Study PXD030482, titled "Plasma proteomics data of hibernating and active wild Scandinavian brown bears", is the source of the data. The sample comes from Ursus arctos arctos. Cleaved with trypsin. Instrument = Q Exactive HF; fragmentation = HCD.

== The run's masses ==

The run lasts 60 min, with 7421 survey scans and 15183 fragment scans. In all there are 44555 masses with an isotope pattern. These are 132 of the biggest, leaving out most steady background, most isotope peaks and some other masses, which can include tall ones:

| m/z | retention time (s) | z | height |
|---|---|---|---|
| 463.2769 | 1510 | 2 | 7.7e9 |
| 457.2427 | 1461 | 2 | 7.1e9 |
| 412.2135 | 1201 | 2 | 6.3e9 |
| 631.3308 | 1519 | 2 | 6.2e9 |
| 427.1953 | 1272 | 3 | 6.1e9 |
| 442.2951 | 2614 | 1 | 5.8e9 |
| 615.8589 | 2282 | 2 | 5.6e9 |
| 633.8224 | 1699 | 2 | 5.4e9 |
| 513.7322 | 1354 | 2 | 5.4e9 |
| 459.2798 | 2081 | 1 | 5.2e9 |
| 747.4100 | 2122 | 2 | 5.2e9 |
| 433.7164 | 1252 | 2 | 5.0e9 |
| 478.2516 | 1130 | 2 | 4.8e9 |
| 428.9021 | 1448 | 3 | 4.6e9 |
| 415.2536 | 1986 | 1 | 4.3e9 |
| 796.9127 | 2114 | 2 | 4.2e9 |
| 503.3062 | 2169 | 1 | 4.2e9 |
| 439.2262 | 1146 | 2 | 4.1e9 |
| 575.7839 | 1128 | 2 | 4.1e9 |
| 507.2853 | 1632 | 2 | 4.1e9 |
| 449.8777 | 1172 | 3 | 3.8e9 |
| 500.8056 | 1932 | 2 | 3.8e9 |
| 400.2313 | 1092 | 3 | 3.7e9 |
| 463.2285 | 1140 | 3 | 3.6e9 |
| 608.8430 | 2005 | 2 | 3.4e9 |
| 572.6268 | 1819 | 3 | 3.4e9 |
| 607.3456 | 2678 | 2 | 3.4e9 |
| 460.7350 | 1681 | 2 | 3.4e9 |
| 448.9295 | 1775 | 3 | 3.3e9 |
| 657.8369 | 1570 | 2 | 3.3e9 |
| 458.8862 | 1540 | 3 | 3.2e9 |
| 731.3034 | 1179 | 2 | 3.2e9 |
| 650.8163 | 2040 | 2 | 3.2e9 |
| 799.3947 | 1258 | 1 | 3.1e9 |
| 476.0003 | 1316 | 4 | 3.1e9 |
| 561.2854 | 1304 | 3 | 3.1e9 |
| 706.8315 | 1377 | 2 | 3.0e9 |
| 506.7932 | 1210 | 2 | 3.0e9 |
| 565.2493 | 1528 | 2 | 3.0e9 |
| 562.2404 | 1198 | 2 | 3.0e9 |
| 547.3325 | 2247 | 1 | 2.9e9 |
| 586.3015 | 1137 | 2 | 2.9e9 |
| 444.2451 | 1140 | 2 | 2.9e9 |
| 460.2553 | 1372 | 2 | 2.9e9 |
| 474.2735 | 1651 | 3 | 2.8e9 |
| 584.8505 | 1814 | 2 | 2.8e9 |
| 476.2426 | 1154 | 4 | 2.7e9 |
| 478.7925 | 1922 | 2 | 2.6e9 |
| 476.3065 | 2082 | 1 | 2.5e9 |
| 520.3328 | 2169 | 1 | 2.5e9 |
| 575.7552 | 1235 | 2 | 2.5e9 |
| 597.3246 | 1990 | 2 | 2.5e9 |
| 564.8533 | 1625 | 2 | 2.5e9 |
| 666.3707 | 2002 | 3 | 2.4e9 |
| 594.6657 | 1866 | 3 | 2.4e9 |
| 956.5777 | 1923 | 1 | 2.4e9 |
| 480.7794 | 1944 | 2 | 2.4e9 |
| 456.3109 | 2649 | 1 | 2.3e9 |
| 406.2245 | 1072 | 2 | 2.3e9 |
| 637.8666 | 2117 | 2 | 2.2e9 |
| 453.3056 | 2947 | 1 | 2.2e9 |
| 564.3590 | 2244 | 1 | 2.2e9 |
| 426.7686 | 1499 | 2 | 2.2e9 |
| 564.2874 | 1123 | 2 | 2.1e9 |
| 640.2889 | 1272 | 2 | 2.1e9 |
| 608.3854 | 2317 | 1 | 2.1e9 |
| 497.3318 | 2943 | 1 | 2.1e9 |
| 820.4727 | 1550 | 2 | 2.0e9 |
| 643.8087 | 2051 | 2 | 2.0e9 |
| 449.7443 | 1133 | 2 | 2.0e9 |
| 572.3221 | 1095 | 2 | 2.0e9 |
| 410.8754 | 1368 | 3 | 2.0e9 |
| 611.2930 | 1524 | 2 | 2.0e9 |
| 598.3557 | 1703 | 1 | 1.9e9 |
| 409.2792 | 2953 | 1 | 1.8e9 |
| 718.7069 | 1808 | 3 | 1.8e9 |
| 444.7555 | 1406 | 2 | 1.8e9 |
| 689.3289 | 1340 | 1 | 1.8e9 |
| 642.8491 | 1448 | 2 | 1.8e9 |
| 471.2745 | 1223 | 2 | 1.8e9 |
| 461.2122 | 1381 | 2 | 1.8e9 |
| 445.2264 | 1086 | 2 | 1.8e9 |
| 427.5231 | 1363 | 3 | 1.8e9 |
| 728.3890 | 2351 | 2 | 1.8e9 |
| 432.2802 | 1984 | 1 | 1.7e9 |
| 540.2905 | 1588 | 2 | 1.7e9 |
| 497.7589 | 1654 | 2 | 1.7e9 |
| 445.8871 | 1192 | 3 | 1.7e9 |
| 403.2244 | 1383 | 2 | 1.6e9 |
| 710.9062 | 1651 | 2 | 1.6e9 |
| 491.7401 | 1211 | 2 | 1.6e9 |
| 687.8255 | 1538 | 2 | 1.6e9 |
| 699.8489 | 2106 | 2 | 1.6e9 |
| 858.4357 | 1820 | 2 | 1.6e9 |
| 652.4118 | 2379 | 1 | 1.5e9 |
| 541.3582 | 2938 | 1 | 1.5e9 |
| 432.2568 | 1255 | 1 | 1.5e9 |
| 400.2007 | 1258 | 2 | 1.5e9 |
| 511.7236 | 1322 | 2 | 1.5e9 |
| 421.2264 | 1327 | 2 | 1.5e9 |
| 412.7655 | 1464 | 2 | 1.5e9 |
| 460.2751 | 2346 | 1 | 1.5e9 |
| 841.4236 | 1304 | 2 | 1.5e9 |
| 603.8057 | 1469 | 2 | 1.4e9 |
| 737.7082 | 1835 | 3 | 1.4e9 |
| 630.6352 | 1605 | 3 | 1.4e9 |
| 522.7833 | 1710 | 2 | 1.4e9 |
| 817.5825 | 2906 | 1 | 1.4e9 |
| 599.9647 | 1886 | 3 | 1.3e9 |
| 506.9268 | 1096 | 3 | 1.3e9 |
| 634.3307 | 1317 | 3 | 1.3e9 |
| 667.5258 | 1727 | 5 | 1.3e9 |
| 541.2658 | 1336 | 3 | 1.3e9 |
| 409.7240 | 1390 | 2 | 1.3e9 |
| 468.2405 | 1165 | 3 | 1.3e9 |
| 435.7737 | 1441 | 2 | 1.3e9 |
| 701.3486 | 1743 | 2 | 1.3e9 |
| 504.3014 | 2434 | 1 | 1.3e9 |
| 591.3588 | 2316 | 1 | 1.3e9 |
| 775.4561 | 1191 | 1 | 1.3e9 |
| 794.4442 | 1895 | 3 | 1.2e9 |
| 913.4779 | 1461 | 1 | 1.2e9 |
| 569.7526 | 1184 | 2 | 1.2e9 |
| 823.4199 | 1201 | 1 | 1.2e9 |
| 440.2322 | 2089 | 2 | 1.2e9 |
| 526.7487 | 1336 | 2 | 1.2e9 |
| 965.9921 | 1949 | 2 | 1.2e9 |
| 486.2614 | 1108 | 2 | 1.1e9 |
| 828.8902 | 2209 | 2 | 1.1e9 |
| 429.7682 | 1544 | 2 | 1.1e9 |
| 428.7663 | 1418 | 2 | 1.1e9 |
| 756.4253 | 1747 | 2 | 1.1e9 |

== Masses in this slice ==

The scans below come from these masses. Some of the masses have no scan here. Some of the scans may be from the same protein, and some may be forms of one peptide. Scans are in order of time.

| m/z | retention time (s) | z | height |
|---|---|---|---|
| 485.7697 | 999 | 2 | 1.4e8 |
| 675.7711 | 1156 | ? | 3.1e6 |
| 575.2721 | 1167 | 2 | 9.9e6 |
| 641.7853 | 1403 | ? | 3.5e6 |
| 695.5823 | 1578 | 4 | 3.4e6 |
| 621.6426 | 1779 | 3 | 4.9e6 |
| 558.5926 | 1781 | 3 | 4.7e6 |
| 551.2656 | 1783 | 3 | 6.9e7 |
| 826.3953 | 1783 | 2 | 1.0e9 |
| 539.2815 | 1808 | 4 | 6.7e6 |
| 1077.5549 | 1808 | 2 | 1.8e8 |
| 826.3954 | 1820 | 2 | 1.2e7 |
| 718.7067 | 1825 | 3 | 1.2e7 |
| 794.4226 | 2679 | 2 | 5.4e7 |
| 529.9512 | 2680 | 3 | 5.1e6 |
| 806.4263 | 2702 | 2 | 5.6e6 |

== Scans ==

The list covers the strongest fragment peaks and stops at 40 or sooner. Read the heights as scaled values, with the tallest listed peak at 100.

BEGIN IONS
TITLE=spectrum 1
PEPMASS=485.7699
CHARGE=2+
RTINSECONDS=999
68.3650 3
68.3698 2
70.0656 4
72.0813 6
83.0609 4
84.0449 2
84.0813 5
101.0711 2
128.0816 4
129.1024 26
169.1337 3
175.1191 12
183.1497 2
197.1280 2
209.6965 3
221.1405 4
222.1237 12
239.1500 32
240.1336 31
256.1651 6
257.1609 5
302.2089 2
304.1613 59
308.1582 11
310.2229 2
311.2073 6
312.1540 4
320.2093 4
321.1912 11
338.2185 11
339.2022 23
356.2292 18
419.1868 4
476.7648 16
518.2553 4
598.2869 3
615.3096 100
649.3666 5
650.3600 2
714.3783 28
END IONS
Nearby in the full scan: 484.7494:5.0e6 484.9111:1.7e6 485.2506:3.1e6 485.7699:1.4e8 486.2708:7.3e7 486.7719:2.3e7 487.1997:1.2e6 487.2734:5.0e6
Proposed peptides:
* QKVPVDER: secure
Peaks accounted for: 70.0656 is immonium P | 72.0813 is immonium V | 84.0449 is immonium E-H2O | 84.0813 is immonium K-NH3 | 101.0711 is a1 | 169.1337 is internal-VP-CO | 175.1191 is y1 | 197.1280 is internal-VP | 239.1500 is b2-H2O | 240.1336 is b2-NH3 | 257.1609 is b2 | 304.1613 is y2 | 308.1582 is y5^2 | 312.1540 is internal-PVD | 338.2185 is b3-H2O | 339.2022 is b3-NH3 | 356.2292 is b3 | 419.1868 is y3 | 476.7648 is prec-H2O^2 | 518.2553 is y4 | 598.2869 is y5-NH3 | 615.3096 is y5 | 649.3666 is b6-H2O | 714.3783 is y6

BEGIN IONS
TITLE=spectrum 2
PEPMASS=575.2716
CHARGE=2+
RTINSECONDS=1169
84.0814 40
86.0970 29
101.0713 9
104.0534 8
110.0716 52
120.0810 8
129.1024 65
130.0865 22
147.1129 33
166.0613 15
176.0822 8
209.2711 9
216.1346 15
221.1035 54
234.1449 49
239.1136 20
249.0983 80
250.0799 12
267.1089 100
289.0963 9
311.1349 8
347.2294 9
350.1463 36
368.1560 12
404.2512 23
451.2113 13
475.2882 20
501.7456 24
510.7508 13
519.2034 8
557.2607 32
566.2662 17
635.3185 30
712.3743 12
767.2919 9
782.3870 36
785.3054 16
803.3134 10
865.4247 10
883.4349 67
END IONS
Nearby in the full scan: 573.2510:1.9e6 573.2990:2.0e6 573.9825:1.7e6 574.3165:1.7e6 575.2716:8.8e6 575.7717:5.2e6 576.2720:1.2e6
Proposed peptides:
* EHTFC(cam)AGLSK: secure
Peaks accounted for: 84.0814 is immonium K-NH3 | 86.0970 is immonium L/I | 110.0716 is immonium H | 120.0810 is immonium F | 129.1024 is y1-H2O | 130.0865 is y1-NH3 | 147.1129 is y1 | 216.1346 is y2-H2O | 234.1449 is y2 | 239.1136 is a2 | 249.0983 is b2-H2O | 267.1089 is b2 | 289.0963 is internal-C(cam)AG | 347.2294 is y3 | 350.1463 is b3-H2O | 368.1560 is b3 | 404.2512 is y4 | 475.2882 is y5 | 501.7456 is y9-H2O^2 | 510.7508 is y9^2 | 566.2662 is prec-H2O^2 | 635.3185 is y6 | 782.3870 is y7 | 785.3054 is b7-H2O | 803.3134 is b7 | 865.4247 is y8-H2O | 883.4349 is y8

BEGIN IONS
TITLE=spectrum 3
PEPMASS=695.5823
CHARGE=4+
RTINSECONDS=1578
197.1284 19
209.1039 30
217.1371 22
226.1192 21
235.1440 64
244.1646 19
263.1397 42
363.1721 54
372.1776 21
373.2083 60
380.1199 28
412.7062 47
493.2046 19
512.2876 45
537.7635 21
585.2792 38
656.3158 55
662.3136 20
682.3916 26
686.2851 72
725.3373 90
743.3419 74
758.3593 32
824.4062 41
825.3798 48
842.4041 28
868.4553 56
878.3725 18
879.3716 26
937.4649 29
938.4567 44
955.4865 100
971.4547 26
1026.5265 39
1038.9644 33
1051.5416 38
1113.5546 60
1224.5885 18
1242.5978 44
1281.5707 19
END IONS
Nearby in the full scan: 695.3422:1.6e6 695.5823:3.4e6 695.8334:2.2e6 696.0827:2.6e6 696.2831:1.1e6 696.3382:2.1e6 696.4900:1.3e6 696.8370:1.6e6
Proposed peptides:
* YVMLPVADQDNC(cam)VKHYEGSTVPEK: uncertain
Peaks accounted for: 235.1440 is a2 | 263.1397 is b2 | 373.2083 is y3 | 758.3593 is y20^3 | 824.4062 is y14^2 | 1038.9644 is y18^2

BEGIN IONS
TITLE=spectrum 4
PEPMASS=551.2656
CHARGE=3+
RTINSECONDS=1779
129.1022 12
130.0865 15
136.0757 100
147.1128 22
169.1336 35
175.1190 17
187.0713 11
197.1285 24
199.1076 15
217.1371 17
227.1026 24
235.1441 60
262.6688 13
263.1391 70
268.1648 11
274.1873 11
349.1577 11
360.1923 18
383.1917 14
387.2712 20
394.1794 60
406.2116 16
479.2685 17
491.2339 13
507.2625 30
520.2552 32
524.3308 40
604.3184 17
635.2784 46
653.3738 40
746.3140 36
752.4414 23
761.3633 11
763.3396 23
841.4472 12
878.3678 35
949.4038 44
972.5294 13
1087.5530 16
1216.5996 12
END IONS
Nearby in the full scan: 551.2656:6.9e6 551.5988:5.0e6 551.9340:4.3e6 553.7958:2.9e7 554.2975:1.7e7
Proposed peptides:
* YVMLPVADQDNC(cam)VK: secure
Peaks accounted for: 129.1022 is y1-H2O | 130.0865 is y1-NH3 | 136.0757 is immonium Y | 147.1128 is y1 | 169.1336 is internal-PV-CO | 187.0713 is internal-AD | 197.1285 is internal-PV | 235.1441 is a2 | 263.1391 is b2 | 268.1648 is internal-PVA | 383.1917 is internal-PVAD | 394.1794 is b3 | 406.2116 is y3 | 479.2685 is a4 | 507.2625 is b4 | 520.2552 is y4 | 604.3184 is b5 | 635.2784 is y5 | 746.3140 is y6-NH3 | 763.3396 is y6 | 878.3678 is y7 | 949.4038 is y8

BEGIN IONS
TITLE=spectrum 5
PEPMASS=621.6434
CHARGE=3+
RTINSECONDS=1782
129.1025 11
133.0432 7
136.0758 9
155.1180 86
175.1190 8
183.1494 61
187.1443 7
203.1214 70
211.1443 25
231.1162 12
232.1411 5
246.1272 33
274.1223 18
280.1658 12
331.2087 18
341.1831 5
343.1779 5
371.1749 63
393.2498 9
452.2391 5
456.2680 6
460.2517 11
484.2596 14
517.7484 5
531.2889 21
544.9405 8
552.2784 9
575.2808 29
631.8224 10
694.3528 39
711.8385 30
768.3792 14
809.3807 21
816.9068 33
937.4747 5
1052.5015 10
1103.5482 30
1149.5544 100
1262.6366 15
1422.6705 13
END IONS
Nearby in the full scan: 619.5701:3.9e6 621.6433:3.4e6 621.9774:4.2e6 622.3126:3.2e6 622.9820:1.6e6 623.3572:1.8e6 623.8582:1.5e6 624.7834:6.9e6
Proposed peptides:
* VMPIC(cam)LPS(fo)KDYAEVGR: probable
Peaks accounted for: 133.0432 is immonium C(cam) | 136.0758 is immonium Y | 175.1190 is y1 | 183.1494 is internal-PI-CO | 203.1214 is a2 | 211.1443 is internal-PI | 231.1162 is b2 | 232.1411 is y2 | 246.1272 is internal-IC(cam)-CO | 274.1223 is internal-IC(cam) | 331.2087 is y3 | 341.1831 is internal-PS(fo)K | 371.1749 is internal-PIC(cam) | 460.2517 is y4 | 484.2596 is internal-PIC(cam)L | 517.7484 is y9-H2O^2 | 531.2889 is y5 | 544.9405 is y14^3 | 575.2808 is y10^2 | 631.8224 is y11^2 | 694.3528 is y6 | 711.8385 is y12^2 | 768.3792 is y13^2 | 809.3807 is y7 | 816.9068 is y14^2 | 937.4747 is y8 | 1052.5015 is y9 | 1149.5544 is y10 | 1262.6366 is y11 | 1422.6705 is y12

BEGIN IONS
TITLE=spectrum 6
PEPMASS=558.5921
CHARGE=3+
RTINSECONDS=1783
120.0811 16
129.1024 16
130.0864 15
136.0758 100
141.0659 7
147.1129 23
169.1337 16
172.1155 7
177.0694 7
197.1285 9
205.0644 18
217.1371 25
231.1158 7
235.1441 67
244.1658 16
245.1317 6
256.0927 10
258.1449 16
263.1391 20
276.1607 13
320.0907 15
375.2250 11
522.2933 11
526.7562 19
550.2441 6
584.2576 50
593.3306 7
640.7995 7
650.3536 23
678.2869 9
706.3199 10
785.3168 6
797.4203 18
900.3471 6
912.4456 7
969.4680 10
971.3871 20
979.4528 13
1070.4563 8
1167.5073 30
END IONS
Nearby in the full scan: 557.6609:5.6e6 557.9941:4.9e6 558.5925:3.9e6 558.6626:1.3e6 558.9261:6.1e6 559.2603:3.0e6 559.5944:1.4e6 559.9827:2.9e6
Against scan 4, the neutral mass is about 21.98 Da heavier. Recurring here: scan 4's b2 and y1. Moved by the same mass: scan 4's y6 to 785.3168, y7 to 900.3471, y8 to 971.3871.
Proposed peptides:
* YVMLPVADQDNC(cam)VK plus a sodium ion in place of a proton (+21.982 Da), site not determined: probable
Peaks accounted for: 129.1024 is y1-H2O | 130.0864 is y1-NH3 | 136.0758 is immonium Y | 147.1129 is y1 | 169.1337 is internal-PV-CO | 197.1285 is internal-PV | 231.1158 is internal-VM | 235.1441 is a2 | 245.1317 is b2-H2O | 263.1391 is b2 | 584.2576 is y10^2 | 640.7995 is y11^2 | 706.3199 is y12^2 | 785.3168 is y6 | 900.3471 is y7 | 971.3871 is y8 | 1070.4563 is y9 | 1167.5073 is y10

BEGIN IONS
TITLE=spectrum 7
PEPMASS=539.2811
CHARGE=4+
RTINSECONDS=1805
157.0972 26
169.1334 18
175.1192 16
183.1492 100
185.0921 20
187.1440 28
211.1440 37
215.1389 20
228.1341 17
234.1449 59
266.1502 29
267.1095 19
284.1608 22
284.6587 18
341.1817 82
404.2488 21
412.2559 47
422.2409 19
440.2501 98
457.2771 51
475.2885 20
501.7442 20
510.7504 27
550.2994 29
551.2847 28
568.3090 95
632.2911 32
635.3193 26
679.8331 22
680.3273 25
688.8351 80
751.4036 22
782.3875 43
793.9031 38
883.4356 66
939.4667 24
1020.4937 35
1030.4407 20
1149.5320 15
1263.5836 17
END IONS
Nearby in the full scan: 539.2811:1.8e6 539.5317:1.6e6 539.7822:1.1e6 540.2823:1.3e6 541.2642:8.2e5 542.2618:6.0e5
Compared with scan 2, the neutral mass is about 1004.57 Da heavier. The peaks in common include that scan's y2, y4, y5, y6, y7, y8 and y9^2.
Proposed peptides:
* SPVGVQPILNEHTFC(cam)AGLSK: secure
Peaks accounted for: 157.0972 is a2 | 183.1492 is internal-PI-CO | 185.0921 is b2 | 211.1440 is internal-PI | 228.1341 is internal-VQ | 234.1449 is y2 | 266.1502 is b3-H2O | 267.1095 is internal-EH | 284.1608 is b3 | 341.1817 is b4 | 404.2488 is y4 | 412.2559 is a5 | 422.2409 is b5-H2O | 440.2501 is b5 | 457.2771 is y5-H2O | 475.2885 is y5 | 501.7442 is y9-H2O^2 | 510.7504 is y9^2 | 550.2994 is b6-H2O | 551.2847 is b6-NH3 | 568.3090 is b6 | 632.2911 is y11^2 | 635.3193 is y6 | 679.8331 is y12-H2O^2 | 680.3273 is y12-NH3^2 | 688.8351 is y12^2 | 782.3875 is y7 | 793.9031 is y14^2 | 883.4356 is y8 | 1020.4937 is y9 | 1149.5320 is y10 | 1263.5836 is y11

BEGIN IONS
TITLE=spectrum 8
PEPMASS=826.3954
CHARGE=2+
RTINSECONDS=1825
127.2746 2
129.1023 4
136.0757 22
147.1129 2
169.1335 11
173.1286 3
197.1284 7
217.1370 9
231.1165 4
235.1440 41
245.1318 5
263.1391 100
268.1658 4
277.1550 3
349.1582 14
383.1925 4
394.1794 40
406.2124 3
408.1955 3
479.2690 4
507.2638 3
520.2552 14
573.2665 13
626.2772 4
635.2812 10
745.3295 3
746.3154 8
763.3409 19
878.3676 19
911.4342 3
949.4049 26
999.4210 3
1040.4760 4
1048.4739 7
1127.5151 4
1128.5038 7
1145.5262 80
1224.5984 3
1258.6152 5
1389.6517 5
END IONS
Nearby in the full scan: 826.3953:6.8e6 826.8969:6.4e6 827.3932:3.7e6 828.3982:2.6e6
Same neutral mass as scan 4, in a different charge state. Shared peaks include that scan's b4, y1, y3, y4, y5, y6, y7 and y8.
Proposed peptides:
* YVMLPVADQDNC(cam)VK: secure
Peaks accounted for: 129.1023 is y1-H2O | 136.0757 is immonium Y | 147.1129 is y1 | 169.1335 is internal-PV-CO | 197.1284 is internal-PV | 231.1165 is internal-VM | 235.1440 is a2 | 245.1318 is b2-H2O | 263.1391 is b2 | 268.1658 is internal-PVA | 383.1925 is internal-PVAD | 394.1794 is b3 | 406.2124 is y3 | 479.2690 is a4 | 507.2638 is b4 | 520.2552 is y4 | 573.2665 is y10^2 | 626.2772 is internal-PVADQD | 635.2812 is y5 | 745.3295 is y6-H2O | 746.3154 is y6-NH3 | 763.3409 is y6 | 878.3676 is y7 | 949.4049 is y8 | 1048.4739 is y9 | 1127.5151 is y10-H2O | 1128.5038 is y10-NH3 | 1145.5262 is y10 | 1258.6152 is y11 | 1389.6517 is y12

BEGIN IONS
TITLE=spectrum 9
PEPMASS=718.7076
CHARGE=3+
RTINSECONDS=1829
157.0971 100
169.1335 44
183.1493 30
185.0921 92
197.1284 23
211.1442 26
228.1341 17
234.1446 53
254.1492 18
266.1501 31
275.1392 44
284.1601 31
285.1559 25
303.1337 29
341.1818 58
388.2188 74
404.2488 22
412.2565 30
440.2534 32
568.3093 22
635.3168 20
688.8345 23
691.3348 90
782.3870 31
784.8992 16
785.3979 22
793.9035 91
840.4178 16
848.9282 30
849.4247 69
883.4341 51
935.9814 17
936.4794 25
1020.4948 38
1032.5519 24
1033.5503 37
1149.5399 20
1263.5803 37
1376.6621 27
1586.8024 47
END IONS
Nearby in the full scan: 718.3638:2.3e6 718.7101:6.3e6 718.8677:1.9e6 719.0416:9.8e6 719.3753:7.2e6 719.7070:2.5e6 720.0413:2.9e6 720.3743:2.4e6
The same neutral mass as scan 7, at another charge and at about the same time. Recurring here: scan 7's y6, y7, y8, y9, y10, y11, y12^2 and y14^2.
Proposed peptides:
* SPVGVQPILNEHTFC(cam)AGLSK: secure
Peaks accounted for: 157.0971 is a2 | 169.1335 is internal-PV-CO | 183.1493 is internal-PI-CO | 185.0921 is b2 | 197.1284 is internal-PV | 211.1442 is internal-PI | 228.1341 is internal-VQ | 234.1446 is y2 | 254.1492 is internal-PVG | 266.1501 is b3-H2O | 284.1601 is b3 | 285.1559 is internal-GVQ | 341.1818 is b4 | 404.2488 is y4 | 412.2565 is a5 | 440.2534 is b5 | 568.3093 is b6 | 635.3168 is y6 | 688.8345 is y12^2 | 782.3870 is y7 | 784.8992 is y14-H2O^2 | 785.3979 is y14-NH3^2 | 793.9035 is y14^2 | 840.4178 is b15^2 | 848.9282 is y15-H2O^2 | 849.4247 is y15-NH3^2 | 883.4341 is y8 | 935.9814 is y17^2 | 936.4794 is y17^2 iso1 | 1020.4948 is y9 | 1149.5399 is y10 | 1263.5803 is y11 | 1376.6621 is y12 | 1586.8024 is y14

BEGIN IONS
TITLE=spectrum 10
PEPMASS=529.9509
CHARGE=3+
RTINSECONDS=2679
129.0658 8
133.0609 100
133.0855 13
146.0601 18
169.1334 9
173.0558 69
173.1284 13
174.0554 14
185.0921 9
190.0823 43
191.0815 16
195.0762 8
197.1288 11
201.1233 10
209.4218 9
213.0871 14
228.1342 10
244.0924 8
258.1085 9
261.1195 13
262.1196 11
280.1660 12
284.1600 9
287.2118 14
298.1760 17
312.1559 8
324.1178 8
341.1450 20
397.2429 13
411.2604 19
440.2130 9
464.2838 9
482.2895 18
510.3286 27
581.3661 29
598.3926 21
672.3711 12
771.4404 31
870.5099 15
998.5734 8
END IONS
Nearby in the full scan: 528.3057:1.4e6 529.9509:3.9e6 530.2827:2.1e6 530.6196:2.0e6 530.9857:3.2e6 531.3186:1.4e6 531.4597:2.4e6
Proposed peptides:
* VPSILAW(kyn)VQETVAGN: probable
Peaks accounted for: 129.0658 is internal-AG | 133.0609 is y1 | 169.1334 is a2 | 173.0558 is y2-NH3 | 173.1284 is internal-SI-CO | 185.0921 is internal-PS | 190.0823 is y2 | 197.1288 is b2 | 201.1233 is internal-SI | 228.1342 is internal-VQ | 244.0924 is y3-NH3 | 258.1085 is internal-QE | 261.1195 is y3 | 262.1196 is internal-AW(kyn) | 280.1660 is internal-PSI-H2O | 284.1600 is b3 | 298.1760 is internal-PSI | 397.2429 is b4 | 411.2604 is internal-PSIL | 510.3286 is b5 | 581.3661 is b6 | 672.3711 is internal-PSILAW(kyn) | 771.4404 is b7 | 870.5099 is b8 | 998.5734 is b9

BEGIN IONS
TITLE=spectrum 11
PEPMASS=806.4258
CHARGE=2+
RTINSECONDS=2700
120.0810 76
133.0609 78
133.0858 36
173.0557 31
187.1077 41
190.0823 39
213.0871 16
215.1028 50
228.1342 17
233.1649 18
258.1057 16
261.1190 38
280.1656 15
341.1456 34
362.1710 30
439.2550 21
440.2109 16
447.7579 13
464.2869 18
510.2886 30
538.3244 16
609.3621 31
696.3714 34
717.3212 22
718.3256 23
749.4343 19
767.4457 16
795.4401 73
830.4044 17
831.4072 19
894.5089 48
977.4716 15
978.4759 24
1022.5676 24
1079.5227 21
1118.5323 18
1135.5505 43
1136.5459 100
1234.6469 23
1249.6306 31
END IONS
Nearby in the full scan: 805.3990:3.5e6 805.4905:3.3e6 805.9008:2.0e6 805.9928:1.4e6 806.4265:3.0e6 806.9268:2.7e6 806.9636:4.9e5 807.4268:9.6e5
Against scan 10, the neutral mass is about 24.01 Da heavier. Shared peaks include scan 10's y1, y2 and y3. Moved by the same mass: that scan's b7 to 795.4401, b8 to 894.5089, b9 to 1022.5676.
Proposed peptides:
* VPS(fo)ILAWVQETVAGN: favoured
Peaks accounted for: 133.0609 is y1 | 173.0557 is y2-NH3 | 190.0823 is y2 | 228.1342 is internal-VAG | 261.1190 is y3 | 439.2550 is internal-PS(fo)IL | 510.2886 is internal-PS(fo)ILA | 538.3244 is b5 | 609.3621 is b6 | 696.3714 is internal-PS(fo)ILAW | 767.4457 is a7 | 795.4401 is b7 | 894.5089 is b8 | 1022.5676 is b9 | 1234.6469 is b11-H2O

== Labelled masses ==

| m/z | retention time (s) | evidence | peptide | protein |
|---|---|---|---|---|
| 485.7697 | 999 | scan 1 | QKVPVDER | Haptoglobin (A0A452S2W8) |
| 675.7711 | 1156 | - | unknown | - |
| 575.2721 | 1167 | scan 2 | EHTFC(cam)AGLSK | Haptoglobin (A0A452S2W8) |
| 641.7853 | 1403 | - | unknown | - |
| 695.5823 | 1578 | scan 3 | YVMLPVADQDNC(cam)VKHYEGSTVPEK (uncertain) | Haptoglobin (A0A452S2W8), if the peptide is right |
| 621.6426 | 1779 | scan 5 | VMPIC(cam)LPS(fo)KDYAEVGR | Haptoglobin (A0A452S2W8) |
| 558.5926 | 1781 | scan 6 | YVMLPVADQDNC(cam)VK, carrying a sodium ion in place of a proton (+21.982 Da) at an undetermined site | Haptoglobin (A0A452S2W8) |
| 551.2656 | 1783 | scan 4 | YVMLPVADQDNC(cam)VK | Haptoglobin (A0A452S2W8) |
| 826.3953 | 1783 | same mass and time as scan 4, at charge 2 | YVMLPVADQDNC(cam)VK | Haptoglobin (A0A452S2W8) |
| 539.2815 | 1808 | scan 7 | SPVGVQPILNEHTFC(cam)AGLSK | Haptoglobin (A0A452S2W8) |
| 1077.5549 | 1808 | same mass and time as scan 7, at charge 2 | SPVGVQPILNEHTFC(cam)AGLSK | Haptoglobin (A0A452S2W8) |
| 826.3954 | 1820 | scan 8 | YVMLPVADQDNC(cam)VK | Haptoglobin (A0A452S2W8) |
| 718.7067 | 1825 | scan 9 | SPVGVQPILNEHTFC(cam)AGLSK | Haptoglobin (A0A452S2W8) |
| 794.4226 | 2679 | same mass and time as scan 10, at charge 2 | VPSILAW(kyn)VQETVAGN | Haptoglobin (A0A452S2W8) |
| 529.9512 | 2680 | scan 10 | VPSILAW(kyn)VQETVAGN | Haptoglobin (A0A452S2W8) |
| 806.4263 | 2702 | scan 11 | VPS(fo)ILAWVQETVAGN (uncertain) | Haptoglobin (A0A452S2W8), if the peptide is right |

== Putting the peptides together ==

- Scans 1, 2, 4, 5, 6, 7, 8, 9 and 10: 6 peptides of Haptoglobin (A0A452S2W8, Ursus americanus). These scans cover residues 194-217, 238-251, 266-285 and 332-346 of its 346 residues. Scans 3 and 11 may belong here too.